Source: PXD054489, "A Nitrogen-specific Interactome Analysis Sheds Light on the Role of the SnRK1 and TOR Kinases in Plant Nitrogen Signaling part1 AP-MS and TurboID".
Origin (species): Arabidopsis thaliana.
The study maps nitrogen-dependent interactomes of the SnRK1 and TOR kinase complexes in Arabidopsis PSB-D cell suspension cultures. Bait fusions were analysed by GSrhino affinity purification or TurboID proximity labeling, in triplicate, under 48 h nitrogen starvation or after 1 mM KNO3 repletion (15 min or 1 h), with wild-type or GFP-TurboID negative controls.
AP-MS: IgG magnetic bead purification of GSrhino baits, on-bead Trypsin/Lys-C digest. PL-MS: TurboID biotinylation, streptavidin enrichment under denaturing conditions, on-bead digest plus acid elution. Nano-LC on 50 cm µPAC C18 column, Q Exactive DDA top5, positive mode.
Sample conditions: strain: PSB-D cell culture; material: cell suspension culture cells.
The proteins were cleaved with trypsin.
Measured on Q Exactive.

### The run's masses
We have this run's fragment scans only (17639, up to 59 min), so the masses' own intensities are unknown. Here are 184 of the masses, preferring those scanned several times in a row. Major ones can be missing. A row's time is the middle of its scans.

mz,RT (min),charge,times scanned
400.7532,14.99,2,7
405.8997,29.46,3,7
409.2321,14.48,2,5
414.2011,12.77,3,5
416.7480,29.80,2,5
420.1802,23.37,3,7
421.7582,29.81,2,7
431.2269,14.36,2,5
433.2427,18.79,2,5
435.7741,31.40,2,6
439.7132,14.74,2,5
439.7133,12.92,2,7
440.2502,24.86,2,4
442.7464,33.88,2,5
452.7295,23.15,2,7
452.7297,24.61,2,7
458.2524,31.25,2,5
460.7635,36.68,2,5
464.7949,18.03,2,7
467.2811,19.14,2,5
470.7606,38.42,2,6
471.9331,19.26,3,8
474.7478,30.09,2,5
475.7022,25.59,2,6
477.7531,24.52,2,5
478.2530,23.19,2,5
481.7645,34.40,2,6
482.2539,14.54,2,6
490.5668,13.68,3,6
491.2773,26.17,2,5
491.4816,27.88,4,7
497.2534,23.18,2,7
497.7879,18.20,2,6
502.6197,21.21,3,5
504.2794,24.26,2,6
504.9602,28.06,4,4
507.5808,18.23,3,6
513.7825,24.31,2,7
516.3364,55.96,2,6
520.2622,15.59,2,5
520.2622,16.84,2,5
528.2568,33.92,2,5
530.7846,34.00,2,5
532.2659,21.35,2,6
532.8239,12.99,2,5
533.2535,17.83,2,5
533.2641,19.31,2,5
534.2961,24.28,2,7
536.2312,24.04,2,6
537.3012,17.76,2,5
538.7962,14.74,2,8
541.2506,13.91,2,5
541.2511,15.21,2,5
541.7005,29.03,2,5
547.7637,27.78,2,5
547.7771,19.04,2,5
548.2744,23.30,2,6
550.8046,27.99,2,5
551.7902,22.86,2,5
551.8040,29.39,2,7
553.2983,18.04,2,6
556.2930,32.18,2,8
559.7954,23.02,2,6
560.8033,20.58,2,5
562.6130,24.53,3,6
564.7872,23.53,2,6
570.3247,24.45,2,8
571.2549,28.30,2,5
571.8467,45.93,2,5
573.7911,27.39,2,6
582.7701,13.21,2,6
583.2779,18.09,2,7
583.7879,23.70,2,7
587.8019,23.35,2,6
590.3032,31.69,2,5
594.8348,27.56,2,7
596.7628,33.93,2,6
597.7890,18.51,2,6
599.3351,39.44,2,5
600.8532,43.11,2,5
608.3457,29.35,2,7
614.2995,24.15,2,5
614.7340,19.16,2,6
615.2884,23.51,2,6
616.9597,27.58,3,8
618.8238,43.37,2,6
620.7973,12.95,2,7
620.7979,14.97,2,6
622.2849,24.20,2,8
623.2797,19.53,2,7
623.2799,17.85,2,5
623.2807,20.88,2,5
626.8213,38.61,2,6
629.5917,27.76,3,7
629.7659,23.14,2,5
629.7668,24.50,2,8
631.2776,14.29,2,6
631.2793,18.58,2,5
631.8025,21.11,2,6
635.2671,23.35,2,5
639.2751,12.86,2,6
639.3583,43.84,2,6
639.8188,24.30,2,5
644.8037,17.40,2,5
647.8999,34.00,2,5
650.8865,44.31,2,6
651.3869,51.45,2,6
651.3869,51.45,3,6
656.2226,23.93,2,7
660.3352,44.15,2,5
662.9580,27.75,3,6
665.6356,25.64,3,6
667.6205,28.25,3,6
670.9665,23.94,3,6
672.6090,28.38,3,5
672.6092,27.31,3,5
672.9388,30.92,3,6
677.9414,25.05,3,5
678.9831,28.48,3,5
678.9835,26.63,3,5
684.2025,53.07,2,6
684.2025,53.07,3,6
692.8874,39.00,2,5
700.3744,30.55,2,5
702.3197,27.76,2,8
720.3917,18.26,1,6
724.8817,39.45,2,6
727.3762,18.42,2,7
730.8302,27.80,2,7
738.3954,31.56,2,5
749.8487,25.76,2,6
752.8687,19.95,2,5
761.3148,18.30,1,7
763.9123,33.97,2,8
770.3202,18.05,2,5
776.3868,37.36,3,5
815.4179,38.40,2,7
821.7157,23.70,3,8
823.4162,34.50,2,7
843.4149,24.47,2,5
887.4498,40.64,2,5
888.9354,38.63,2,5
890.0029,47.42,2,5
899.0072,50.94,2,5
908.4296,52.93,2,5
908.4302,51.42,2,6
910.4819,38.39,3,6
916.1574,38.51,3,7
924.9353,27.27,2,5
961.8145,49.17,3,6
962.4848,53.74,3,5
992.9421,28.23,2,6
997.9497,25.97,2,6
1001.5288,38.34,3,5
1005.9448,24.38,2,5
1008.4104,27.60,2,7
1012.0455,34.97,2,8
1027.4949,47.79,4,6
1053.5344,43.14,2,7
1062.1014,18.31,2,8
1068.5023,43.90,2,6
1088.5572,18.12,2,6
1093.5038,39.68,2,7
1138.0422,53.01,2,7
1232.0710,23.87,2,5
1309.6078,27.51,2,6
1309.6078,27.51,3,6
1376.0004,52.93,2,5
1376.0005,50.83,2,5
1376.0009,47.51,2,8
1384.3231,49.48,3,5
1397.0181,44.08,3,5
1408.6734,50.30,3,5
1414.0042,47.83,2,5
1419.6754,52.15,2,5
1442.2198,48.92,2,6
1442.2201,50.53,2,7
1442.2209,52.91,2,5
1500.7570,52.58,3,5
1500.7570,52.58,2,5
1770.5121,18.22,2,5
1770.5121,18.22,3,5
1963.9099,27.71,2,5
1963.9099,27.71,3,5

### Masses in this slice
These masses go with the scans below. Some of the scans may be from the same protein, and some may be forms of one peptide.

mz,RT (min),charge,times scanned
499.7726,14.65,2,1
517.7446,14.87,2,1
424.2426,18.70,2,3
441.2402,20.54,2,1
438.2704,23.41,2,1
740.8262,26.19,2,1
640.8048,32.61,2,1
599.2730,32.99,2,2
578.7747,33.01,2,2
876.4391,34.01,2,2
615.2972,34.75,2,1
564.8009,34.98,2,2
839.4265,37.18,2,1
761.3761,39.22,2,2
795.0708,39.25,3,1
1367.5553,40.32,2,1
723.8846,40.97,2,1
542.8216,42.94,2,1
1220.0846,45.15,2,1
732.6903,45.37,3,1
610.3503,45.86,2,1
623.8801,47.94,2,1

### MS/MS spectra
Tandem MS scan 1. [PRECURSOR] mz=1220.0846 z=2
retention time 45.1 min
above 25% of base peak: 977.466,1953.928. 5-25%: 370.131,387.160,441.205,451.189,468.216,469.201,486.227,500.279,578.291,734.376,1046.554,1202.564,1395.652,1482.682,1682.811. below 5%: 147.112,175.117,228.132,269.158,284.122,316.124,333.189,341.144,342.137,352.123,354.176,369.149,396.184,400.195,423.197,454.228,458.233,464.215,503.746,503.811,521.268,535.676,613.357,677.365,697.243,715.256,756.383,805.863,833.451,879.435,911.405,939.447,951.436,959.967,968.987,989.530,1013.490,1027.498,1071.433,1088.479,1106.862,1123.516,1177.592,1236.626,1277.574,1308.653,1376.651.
Fragment ions:
mz,ion
147.112,y1
316.124,b4
333.189,y2
369.149,b5-H2O
370.131,b5-NH3
387.160,b5
458.233,a6
468.216,b6-H2O
469.201,b6-NH3
486.227,b6
521.268,y4
578.291,y5
677.365,y6
734.376,y7
833.451,y8
939.447,b11-H2O
977.466,y20^2+
989.530,y10
1046.554,y11
1177.592,y12
1308.653,y13
1395.652,y14
1482.682,y15
1682.811,y17
1953.928,y20
Top candidate: GGNSAVPSSSISSMMGGVVGVGSTWK - high, 99%

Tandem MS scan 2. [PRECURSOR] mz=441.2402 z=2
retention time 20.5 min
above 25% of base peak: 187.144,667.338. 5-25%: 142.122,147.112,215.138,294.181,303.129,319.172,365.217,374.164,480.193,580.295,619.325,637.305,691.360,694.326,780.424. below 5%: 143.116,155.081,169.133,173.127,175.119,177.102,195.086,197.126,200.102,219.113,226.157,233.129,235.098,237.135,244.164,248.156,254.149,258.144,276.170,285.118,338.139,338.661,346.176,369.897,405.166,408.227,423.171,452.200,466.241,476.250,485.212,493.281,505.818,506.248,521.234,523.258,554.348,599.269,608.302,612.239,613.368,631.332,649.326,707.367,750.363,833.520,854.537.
Fragment ions:
mz,ion
147.112,y1
187.144,a2
197.126,b2-H2O
200.102,internal QA
215.138,b2
219.113,internal AF
276.170,y2-H2O
285.118,internal SSQ-H2O
294.181,y2
303.129,internal SSQ
365.217,y3
374.164,internal SSQA
476.250,y4-NH3
493.281,y4
649.326,y6-H2O
667.338,y6
780.424,y7
Top candidate: TISSQAFK - high, 99%
Further peaks fit a co-eluting peptide: HGGGGGGFGGGGFGSR, charge 3, m/z 440.87; its peaks: y1 175.119, b2 195.086, y3 319.172, b6 423.171, y4 466.241, b7 480.193, y5 523.258, y7 637.305, y8 694.326

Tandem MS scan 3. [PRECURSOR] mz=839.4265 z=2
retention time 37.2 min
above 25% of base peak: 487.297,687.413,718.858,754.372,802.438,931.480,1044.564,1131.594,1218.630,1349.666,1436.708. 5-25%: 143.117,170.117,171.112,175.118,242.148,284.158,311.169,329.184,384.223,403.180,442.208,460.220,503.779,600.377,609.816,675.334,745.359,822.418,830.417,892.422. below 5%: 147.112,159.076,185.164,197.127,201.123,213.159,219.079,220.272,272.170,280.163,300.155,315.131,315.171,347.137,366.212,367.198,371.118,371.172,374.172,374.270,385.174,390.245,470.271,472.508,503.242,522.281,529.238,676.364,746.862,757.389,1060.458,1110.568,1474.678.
Fragment ions:
mz,ion
143.117,a2
159.076,internal AS
171.112,b2
175.118,y1
201.123,internal SL
219.079,internal SM
242.148,b3
311.169,b4-H2O
329.184,b4
390.245,y3
442.208,b5-H2O
460.220,b5
470.271,y4-NH3
487.297,y4
529.238,b6-H2O
600.377,y5
609.816,y11^2+
675.334,y12^2+
687.413,y6
718.858,y13^2+
745.359,y14-H2O^2+
754.372,y14^2+
802.438,y7
830.417,parent-H2O^2+
931.480,y8
1044.564,y9
1060.458,b11-H2O
1131.594,y10
1218.630,y11
1349.666,y12
1436.708,y13
Top candidate: GLASMSSLEDSLPSKR - high, 99%

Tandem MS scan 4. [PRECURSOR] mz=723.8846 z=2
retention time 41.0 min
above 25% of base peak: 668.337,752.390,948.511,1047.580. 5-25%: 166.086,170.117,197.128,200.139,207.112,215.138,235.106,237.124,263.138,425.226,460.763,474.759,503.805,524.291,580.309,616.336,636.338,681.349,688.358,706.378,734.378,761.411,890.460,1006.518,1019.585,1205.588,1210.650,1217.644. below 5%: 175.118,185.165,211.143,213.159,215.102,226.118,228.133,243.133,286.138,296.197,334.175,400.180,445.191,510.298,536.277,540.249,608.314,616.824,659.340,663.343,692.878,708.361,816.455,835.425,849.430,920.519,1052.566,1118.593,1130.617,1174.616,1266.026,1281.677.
Fragment ions:
mz,ion
166.086,y1
185.165,a2
197.128,internal PV
207.112,internal YA-CO
213.159,b2
215.138,internal IT
235.106,internal YA
237.124,y2
263.138,internal VY
296.197,b3-H2O
334.175,internal VYA
425.226,b8^2+
474.759,b9^2+
524.291,b10^2+
580.309,b5
663.343,b6-H2O
681.349,b6
734.378,b7-H2O
752.390,b7
920.519,a9
948.511,b9
1019.585,a10
1047.580,b10
1210.650,b11
1281.677,b12
Top candidate: VITEHTAPVVYAF - high, 99%

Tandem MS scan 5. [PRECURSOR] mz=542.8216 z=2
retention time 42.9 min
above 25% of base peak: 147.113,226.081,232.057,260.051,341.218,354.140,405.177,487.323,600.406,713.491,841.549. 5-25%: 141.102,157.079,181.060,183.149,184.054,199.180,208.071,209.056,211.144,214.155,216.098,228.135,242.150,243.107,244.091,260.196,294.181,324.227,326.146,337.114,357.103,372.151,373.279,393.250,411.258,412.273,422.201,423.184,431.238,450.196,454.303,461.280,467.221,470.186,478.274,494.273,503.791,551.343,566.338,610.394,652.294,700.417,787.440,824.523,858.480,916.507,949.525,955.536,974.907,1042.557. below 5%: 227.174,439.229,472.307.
Fragment ions:
mz,ion
147.113,y1
199.180,internal LL-CO
214.155,internal QL-CO
216.098,a2
226.081,b2-H2O
227.174,internal LL
228.135,internal LN
242.150,internal QL
243.107,internal NQ
244.091,b2
260.196,y2
341.218,internal LLN
354.140,b3-H2O
372.151,b3
373.279,y3
454.303,internal LLNL
467.221,b4-H2O
487.323,y4
600.406,y5
713.491,y6
824.523,y7-NH3
841.549,y7
Top candidate: ENQLLNLLK - high, 99%

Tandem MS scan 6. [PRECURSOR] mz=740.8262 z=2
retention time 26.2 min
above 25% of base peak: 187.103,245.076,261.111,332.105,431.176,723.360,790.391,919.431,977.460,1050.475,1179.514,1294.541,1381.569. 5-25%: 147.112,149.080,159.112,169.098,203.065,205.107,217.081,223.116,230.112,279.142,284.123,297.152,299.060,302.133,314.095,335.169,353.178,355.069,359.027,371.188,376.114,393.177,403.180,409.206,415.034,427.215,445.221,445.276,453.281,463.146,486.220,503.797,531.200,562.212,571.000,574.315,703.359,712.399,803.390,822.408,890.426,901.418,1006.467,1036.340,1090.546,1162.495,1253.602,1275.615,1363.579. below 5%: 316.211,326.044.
Fragment ions:
mz,ion
147.112,y1
159.112,a2
169.098,b2-H2O
203.065,internal SD
217.081,internal ES
245.076,internal DE
284.123,b3-H2O
302.133,b3
314.095,internal SDE-H2O
332.105,internal SDE
376.114,internal DEM
403.180,a4
431.176,b4
445.276,y4
463.146,internal SDEM
562.212,b5
574.315,y5
703.359,y6
790.391,y7
901.418,y8-H2O
919.431,y8
1050.475,y9
1162.495,y10-NH3
1179.514,y10
1294.541,y11
1381.569,y12
Top candidate: VSDEMESEENAIK - high, 99%

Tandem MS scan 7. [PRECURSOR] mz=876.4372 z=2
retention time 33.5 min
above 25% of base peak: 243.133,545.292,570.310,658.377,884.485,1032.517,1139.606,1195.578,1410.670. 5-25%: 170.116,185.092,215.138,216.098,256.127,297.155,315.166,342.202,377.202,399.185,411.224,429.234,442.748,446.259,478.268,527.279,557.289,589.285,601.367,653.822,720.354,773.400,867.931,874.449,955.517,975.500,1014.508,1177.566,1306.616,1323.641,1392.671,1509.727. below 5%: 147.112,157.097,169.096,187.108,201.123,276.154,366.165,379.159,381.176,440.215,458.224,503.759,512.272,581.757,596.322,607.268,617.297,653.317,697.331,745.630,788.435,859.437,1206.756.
Fragment ions:
mz,ion
147.112,y1
169.096,internal PA
187.108,internal VS
215.138,a2
216.098,internal SQ
243.133,b2
276.154,y2
297.155,internal VSQ-H2O
315.166,internal VSQ
342.202,b3
377.202,y3
379.159,internal SQY
399.185,internal PATE
411.224,b4-H2O
429.234,b4
527.279,y5-H2O
545.292,y5
557.289,b5
589.285,y11-H2O^2+
653.317,y12-H2O^2+
653.822,y12-H2O^2+ iso1
658.377,y6
697.331,y13-NH3^2+
720.354,b6
773.400,y7
867.931,parent-NH3^2+
874.449,y8
975.500,y9
1014.508,y10-H2O
1032.517,y10
1177.566,y11-H2O
1195.578,y11
1306.616,y12-NH3
1323.641,y12
1392.671,y13-H2O
1410.670,y13
1509.727,y14
Top candidate: IEVSQYGTTDLPATEK - high, 99%

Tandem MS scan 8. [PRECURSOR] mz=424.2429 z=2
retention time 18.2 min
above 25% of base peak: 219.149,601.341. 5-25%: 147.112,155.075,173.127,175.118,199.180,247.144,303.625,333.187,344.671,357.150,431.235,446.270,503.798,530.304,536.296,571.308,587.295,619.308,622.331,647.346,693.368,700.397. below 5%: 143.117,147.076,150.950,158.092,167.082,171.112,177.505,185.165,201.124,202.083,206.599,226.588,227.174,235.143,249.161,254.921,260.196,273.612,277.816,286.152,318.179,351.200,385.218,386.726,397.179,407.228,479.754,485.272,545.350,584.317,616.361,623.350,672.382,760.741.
Fragment ions:
mz,ion
143.117,internal VA-CO
158.092,y1-NH3
171.112,internal VA
175.118,y1
219.149,a2
247.144,b2
286.152,y2-NH3
318.179,b3
431.235,y3
530.304,y4
584.317,y5-NH3
601.341,y5
700.397,y6
Top candidate: FVAVQQR - high, 98%

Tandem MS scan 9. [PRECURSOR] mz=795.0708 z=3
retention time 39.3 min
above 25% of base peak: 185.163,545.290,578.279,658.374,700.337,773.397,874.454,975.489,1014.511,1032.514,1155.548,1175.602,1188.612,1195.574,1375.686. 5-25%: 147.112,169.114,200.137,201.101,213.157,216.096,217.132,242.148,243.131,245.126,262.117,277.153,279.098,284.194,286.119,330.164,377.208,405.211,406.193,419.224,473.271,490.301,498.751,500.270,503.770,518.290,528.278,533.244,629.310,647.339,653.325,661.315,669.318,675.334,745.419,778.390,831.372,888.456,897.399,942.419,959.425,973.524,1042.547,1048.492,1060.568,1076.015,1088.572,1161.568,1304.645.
Against scan 7, this peptide measures about 631.33 Da heavier. Shared peaks include scan 7's y1, y5, y6, y7, y9, y10 and y11. Moved by the same mass: that scan's b2 to 874.454 (b8 here), b3 to 973.524 (b9 here), b4 to 1060.568 (b10 here), b5 to 1188.612 (b11 here).
Fragment ions:
mz,ion
147.112,y1
200.137,b2
216.096,internal SQ
243.131,internal IE
330.164,internal SIE
528.278,b5-NH3
545.290,y5
653.325,y12-H2O^2+
658.374,y6
745.419,b7
773.397,y7
874.454,b8
973.524,b9
975.489,y9
1014.511,y10-H2O
1032.514,y10
1042.547,b10-H2O
1060.568,b10
1188.612,b11
1195.574,y11
Top candidate: AKPTFSIEVSQYGTTDLPATEK - high, 99%

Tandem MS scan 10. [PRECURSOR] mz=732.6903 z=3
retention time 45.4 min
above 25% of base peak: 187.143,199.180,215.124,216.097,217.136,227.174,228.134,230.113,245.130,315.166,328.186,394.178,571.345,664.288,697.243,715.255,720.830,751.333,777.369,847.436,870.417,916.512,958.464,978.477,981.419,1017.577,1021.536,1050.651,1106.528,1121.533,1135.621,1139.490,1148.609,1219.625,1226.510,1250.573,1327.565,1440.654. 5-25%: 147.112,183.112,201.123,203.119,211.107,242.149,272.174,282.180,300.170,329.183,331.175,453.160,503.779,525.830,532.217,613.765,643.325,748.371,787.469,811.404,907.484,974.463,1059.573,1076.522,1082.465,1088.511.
Fragment ions: none made
Top candidate: unknown

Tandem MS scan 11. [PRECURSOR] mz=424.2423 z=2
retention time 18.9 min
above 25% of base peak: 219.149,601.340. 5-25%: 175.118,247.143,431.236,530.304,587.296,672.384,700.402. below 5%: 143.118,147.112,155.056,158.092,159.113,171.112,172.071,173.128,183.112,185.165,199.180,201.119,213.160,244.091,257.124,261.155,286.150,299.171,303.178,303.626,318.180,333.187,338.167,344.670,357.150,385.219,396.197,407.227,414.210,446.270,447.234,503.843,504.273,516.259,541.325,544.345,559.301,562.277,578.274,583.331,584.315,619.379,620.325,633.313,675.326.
Same precursor as scan 8. Recurring here: scan 8's b2, b3, y1, y3, y4, y5 and y6.
Fragment ions:
mz,ion
143.118,internal VA-CO
158.092,y1-NH3
171.112,internal VA
175.118,y1
219.149,a2
247.143,b2
257.124,internal QQ
286.150,y2-NH3
299.171,internal AVQ
303.178,y2
318.180,b3
414.210,y3-NH3
431.236,y3
530.304,y4
584.315,y5-NH3
601.340,y5
700.402,y6
Top candidate: FVAVQQR - high, 99%

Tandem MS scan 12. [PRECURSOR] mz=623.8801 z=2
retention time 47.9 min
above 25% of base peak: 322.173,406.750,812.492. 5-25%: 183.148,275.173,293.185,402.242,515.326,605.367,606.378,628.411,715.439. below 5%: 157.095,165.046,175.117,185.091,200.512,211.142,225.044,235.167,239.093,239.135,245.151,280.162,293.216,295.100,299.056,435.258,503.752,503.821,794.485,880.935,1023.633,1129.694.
Fragment ions:
mz,ion
157.095,internal GV
175.117,y1
183.148,internal LP-CO
185.091,internal PS
211.142,internal LP
322.173,b3
402.242,y4
406.750,y8^2+
435.258,b4
515.326,y5
628.411,y6
715.439,y7
794.485,y8-H2O
812.492,y8
Top candidate: [-17.0265]-QLPLPSLLAGVR - high, 99%

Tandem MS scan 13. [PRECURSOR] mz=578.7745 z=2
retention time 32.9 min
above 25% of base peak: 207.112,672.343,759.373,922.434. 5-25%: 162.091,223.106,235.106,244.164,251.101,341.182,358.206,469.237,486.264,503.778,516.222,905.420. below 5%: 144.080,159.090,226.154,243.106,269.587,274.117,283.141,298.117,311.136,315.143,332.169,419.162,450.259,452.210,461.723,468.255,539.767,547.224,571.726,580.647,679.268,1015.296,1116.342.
Fragment ions:
mz,ion
159.090,W immonium
207.112,a2
223.106,internal YS-CO
226.154,y2-H2O
235.106,b2
243.106,internal QN
244.164,y2
251.101,internal YS
274.117,internal SW
283.141,internal FY-CO
311.136,internal FY
315.143,internal WQ
341.182,y3-NH3
358.206,y3
461.723,y7^2+
468.255,y4-H2O
469.237,y4-NH3
486.264,y4
672.343,y5
759.373,y6
922.434,y7
Top candidate: SFYSWQNPK - high, 99%

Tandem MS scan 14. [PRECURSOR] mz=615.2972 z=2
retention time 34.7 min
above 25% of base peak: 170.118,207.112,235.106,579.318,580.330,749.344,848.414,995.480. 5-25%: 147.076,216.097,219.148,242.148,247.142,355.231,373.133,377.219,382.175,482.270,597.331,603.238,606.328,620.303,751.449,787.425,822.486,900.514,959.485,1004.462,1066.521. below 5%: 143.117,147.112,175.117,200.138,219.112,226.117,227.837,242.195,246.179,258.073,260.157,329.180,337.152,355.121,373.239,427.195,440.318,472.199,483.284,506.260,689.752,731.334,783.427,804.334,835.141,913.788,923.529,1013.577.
Fragment ions:
mz,ion
147.112,y1
207.112,a2
219.112,internal AF
219.148,internal FV-CO
235.106,b2
246.179,y2
247.142,internal FV
355.121,internal ENE-H2O
373.133,internal ENE
377.219,y3
382.175,b3
472.199,internal VENE
506.260,y4
620.303,y5
731.334,y6-H2O
749.344,y6
848.414,y7
995.480,y8
1066.521,y9
Top candidate: YAFVENEMVK - high, 99%

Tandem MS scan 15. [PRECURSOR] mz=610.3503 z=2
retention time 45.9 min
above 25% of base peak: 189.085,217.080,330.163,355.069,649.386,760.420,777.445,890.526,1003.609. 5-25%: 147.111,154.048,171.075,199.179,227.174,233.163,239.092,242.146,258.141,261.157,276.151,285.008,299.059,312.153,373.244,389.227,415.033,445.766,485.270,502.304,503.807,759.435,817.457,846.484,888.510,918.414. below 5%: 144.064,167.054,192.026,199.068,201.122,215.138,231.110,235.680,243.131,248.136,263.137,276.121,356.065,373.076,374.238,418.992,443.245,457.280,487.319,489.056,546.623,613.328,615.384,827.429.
Fragment ions:
mz,ion
147.111,y1
189.085,a2
199.068,b2-H2O
199.179,internal LI-CO
215.138,internal EL-CO
217.080,b2
227.174,internal LI
233.163,internal FL-CO
242.146,internal IQ
243.131,internal EL
258.141,y2-H2O
261.157,internal FL
276.151,y2
312.153,b3-H2O
330.163,b3
374.238,internal FLL
389.227,y6^2+
443.245,b4
445.766,y7^2+
502.304,y8^2+
649.386,y5
759.435,y6-H2O
760.420,y6-NH3
777.445,y6
890.526,y7
1003.609,y8
Top candidate: SELIQFLLEK - high, 99%

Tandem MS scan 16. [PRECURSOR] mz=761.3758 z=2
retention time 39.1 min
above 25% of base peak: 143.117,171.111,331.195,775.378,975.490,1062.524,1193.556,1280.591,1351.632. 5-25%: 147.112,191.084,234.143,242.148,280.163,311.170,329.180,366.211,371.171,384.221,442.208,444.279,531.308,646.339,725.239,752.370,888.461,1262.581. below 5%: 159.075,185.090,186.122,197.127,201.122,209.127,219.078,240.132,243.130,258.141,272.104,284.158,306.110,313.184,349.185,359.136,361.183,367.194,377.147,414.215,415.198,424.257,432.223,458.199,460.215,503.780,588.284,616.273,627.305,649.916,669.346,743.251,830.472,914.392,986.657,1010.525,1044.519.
Compared with scan 3, this peptide measures about 156.10 Da lighter. Recurring here: scan 3's b2, b3, b4 and b5. Moved by the same mass: that scan's y3 to 234.143 (y2 here), y4 to 331.195 (y3 here), y5 to 444.279 (y4 here), y6 to 531.308 (y5 here), y7 to 646.339 (y6 here).
Fragment ions:
mz,ion
143.117,a2
147.112,y1
159.075,internal AS
171.111,b2
185.090,internal PS
191.084,internal SM-CO
201.122,internal SL
219.078,internal SM
234.143,y2
242.148,b3
243.130,internal LE
306.110,internal SMS
311.170,b4-H2O
313.184,y3-H2O
329.180,b4
331.195,y3
377.147,internal ASMS
432.223,a5
442.208,b5-H2O
444.279,y4
460.215,b5
531.308,y5
588.284,y11-H2O^2+
616.273,b7-H2O
646.339,y6
752.370,parent-H2O^2+
775.378,y7
888.461,y8
975.490,y9
1044.519,y10-H2O
1062.524,y10
1193.556,y11
1262.581,y12-H2O
1280.591,y12
1351.632,y13
Top candidate: GLASMSSLEDSLPSK - high, 99%

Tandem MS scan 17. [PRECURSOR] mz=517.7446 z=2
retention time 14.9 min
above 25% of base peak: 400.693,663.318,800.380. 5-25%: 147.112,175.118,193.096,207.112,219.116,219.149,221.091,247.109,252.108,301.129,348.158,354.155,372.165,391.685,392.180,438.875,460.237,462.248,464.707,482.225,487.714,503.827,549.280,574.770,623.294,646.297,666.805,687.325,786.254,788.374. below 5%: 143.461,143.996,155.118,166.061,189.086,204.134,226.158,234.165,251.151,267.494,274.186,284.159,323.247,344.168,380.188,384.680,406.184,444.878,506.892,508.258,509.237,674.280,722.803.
Fragment ions:
mz,ion
175.118,y1
207.112,a2
252.108,internal HN
274.186,y2
301.129,internal YH
344.168,a3
354.155,b3-H2O
372.165,b3
391.685,y7-H2O^2+
392.180,y7-NH3^2+
400.693,y7^2+
462.248,y4
482.225,y8^2+
549.280,y5
646.297,y6-NH3
663.318,y6
800.380,y7
Top candidate: AYHNSMGVR - high, 99%

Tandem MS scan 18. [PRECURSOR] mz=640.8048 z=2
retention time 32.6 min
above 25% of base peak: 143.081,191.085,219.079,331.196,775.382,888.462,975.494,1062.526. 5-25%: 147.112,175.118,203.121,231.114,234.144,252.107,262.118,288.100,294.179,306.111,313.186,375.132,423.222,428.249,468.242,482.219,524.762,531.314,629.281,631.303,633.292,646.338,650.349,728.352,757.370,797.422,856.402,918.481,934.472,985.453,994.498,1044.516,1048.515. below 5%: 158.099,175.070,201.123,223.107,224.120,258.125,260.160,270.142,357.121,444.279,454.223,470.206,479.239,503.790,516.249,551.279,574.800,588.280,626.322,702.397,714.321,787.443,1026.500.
Against scan 16, this peptide measures about 241.14 Da lighter. Shared peaks include scan 16's y3, y4, y5, y6, y7, y8, y9 and y10. Moved by the same mass: that scan's b5 to 219.079 (b2 here).
Fragment ions:
mz,ion
147.112,y1
175.070,internal SS
191.085,a2
201.123,internal SL
219.079,b2
234.144,y2
288.100,b3-H2O
306.111,b3
313.186,y3-H2O
331.196,y3
375.132,b4-H2O
444.279,y4
531.314,y5
588.280,y11-H2O^2+
646.338,y6
757.370,y7-H2O
775.382,y7
888.462,y8
975.494,y9
1044.516,y10-H2O
1062.526,y10
Top candidate: SMSSLEDSLPSK - high, 99%

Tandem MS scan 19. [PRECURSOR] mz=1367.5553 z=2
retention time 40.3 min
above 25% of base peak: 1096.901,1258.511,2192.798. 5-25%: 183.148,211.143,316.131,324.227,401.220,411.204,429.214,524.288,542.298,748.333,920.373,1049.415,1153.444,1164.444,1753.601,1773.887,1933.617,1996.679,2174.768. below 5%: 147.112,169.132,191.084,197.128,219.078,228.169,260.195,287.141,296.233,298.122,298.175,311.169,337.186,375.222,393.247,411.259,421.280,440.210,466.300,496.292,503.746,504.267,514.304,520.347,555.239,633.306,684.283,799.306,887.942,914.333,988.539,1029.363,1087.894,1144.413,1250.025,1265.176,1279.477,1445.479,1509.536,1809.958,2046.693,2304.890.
Fragment ions:
mz,ion
147.112,y1
169.132,internal PV-CO
183.148,internal PL-CO
191.084,a2
197.128,internal PV
211.143,internal PL
219.078,b2
260.195,y2
298.122,b3-H2O
311.169,internal PVN
316.131,b3
324.227,internal PLL
375.222,y3
401.220,a4
411.204,b4-H2O
421.280,internal PLLP
429.214,b4
440.210,internal PVNE
504.267,y4
514.304,a5
520.347,internal PLLPV
524.288,b5-H2O
542.298,b5
555.239,internal PVNED
633.306,y5
684.283,internal PVNEDE
748.333,y6
920.373,y8
1049.415,y9
1087.894,y19-H2O^2+
1096.901,y19^2+
1153.444,y20^2+
1164.444,y10
1258.511,y22^2+
1279.477,y11
1509.536,y13
1753.601,y15
1996.679,y17
2192.798,y19
Top candidate: SMPLLPVNEDEDDDDEGDDEEDLK - high, 99%

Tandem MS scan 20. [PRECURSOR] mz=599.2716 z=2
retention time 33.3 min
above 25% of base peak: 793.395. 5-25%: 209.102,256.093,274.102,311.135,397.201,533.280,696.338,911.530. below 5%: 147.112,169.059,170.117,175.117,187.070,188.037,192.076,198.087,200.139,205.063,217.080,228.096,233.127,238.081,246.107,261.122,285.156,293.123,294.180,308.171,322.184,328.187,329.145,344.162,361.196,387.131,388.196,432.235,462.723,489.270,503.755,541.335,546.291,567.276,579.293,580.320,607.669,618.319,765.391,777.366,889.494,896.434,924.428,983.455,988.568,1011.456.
Fragment ions:
mz,ion
169.059,b2-H2O
175.117,y1
187.070,b2
233.127,internal PY-CO
246.107,a3
256.093,b3-H2O
261.122,internal PY
274.102,b3
361.196,y2
387.131,b4-H2O
388.196,y6-H2O^2+
397.201,y6^2+
432.235,y3
462.723,y7^2+
533.280,y4
696.338,y5
793.395,y6
924.428,y7
1011.456,y8
Top candidate: EGSMPYTAWR - high, 99%

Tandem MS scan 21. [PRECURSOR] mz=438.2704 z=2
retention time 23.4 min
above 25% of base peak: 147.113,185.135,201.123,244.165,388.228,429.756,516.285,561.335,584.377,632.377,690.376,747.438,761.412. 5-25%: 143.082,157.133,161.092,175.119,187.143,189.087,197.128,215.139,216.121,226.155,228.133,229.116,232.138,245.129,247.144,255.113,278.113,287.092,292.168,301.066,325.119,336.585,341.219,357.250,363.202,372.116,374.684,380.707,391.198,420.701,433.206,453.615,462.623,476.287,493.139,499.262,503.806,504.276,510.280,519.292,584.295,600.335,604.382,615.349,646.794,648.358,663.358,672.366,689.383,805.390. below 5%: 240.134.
Fragment ions:
mz,ion
147.113,y1
226.155,y2-H2O
228.133,internal GGL
244.165,y2
278.113,internal YGG
292.168,b2
341.219,internal GGLL
357.250,y3
391.198,internal YGGL
429.756,parent-NH3^2+
519.292,b5
584.377,y6
604.382,a6
615.349,b6-NH3
632.377,b6
747.438,y7
Top candidate: KYGGLLPK - high, 98%

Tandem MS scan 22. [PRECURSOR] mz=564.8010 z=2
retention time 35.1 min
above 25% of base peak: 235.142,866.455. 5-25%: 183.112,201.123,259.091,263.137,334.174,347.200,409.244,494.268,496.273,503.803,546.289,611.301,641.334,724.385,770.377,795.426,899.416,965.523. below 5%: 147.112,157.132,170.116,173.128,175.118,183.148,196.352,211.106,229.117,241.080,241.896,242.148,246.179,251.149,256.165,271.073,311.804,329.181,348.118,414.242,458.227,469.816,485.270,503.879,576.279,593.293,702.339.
Fragment ions:
mz,ion
147.112,y1
201.123,internal LD-CO
229.117,internal LD
235.142,a2
242.148,internal VAA
246.179,y2
256.165,internal AAL
263.137,b2
334.174,b3
409.244,y3
496.273,y4
593.293,y5-H2O
611.301,y5
702.339,b7-H2O
724.385,y6
795.426,y7
866.455,y8
965.523,y9
Top candidate: YVAALDSYVK - high, 99%

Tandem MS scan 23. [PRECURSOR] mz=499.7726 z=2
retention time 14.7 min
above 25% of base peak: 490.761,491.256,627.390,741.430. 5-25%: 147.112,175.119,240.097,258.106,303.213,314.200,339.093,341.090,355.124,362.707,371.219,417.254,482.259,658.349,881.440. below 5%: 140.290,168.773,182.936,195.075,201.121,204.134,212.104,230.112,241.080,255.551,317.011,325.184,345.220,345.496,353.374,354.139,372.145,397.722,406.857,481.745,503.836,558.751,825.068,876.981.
Fragment ions:
mz,ion
175.119,y1
230.112,a2
240.097,b2-H2O
241.080,b2-NH3
258.106,b2
303.213,y2
314.200,y5^2+
325.184,internal NPL
354.139,b3-H2O
355.124,b3-NH3
362.707,y6-NH3^2+
371.219,y6^2+
372.145,b3
417.254,y3
490.761,parent-H2O^2+
491.256,parent-NH3^2+
627.390,y5
741.430,y6
Top candidate: QENPLNKR - fairly high, 95%

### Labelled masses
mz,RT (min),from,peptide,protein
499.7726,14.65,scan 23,QENPLNKR,O3L4
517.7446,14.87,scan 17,AYHNSMGVR,SETH5
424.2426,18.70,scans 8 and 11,FVAVQQR,SETH5
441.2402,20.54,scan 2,TISSQAFK,SETH5
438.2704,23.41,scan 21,KYGGLLPK,hypothetical protein (A0A7G2E7P8)
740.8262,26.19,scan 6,VSDEMESEENAIK,hypothetical protein (A0A7G2E7P8)
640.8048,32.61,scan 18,SMSSLEDSLPSK,O3L4
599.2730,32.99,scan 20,EGSMPYTAWR,SETH5
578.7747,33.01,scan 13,SFYSWQNPK,O3L4
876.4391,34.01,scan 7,IEVSQYGTTDLPATEK,O3L4
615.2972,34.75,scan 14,YAFVENEMVK,SETH5
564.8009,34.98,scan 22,YVAALDSYVK,SETH5
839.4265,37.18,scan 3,GLASMSSLEDSLPSKR,O3L4
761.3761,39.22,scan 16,GLASMSSLEDSLPSK,O3L4
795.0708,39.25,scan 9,AKPTFSIEVSQYGTTDLPATEK,O3L4
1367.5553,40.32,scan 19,SMPLLPVNEDEDDDDEGDDEEDLK,a variant or close relative of O3L4
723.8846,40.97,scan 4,VITEHTAPVVYAF,SETH5
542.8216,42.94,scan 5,ENQLLNLLK,SETH5
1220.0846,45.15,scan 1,GGNSAVPSSSISSMMGGVVGVGSTWK,SETH5
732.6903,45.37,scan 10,unknown,-
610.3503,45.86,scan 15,SELIQFLLEK,SETH5
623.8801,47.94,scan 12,[-17.0265]-QLPLPSLLAGVR,SETH5

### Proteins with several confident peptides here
- Scans 1, 2, 4, 5, 8, 11, 12, 14, 15, 17, 20 and 22: 11 peptides of Transducin family protein / WD-40 repeat family protein (SETH5, F4JHM9). These scans cover residues 99-110, 416-423, 515-527, 600-625, 670-679, 788-796, 940-946, 1083-1092, 1128-1137, 1251-1259 and 1294-1303 of its 1913 residues.
- Scans 3, 7, 9, 13, 16, 18, 19 and 23: 8 peptides of Protein OXIDATIVE STRESS 3 LIKE 4 (O3L4, Q8L9W8) or of its close relatives.
- Scans 6 and 21: 2 peptides of hypothetical protein (AT9943_LOCUS5059, A0A7G2E7P8). These scans cover residues 531-543 and 545-552 of its 649 residues.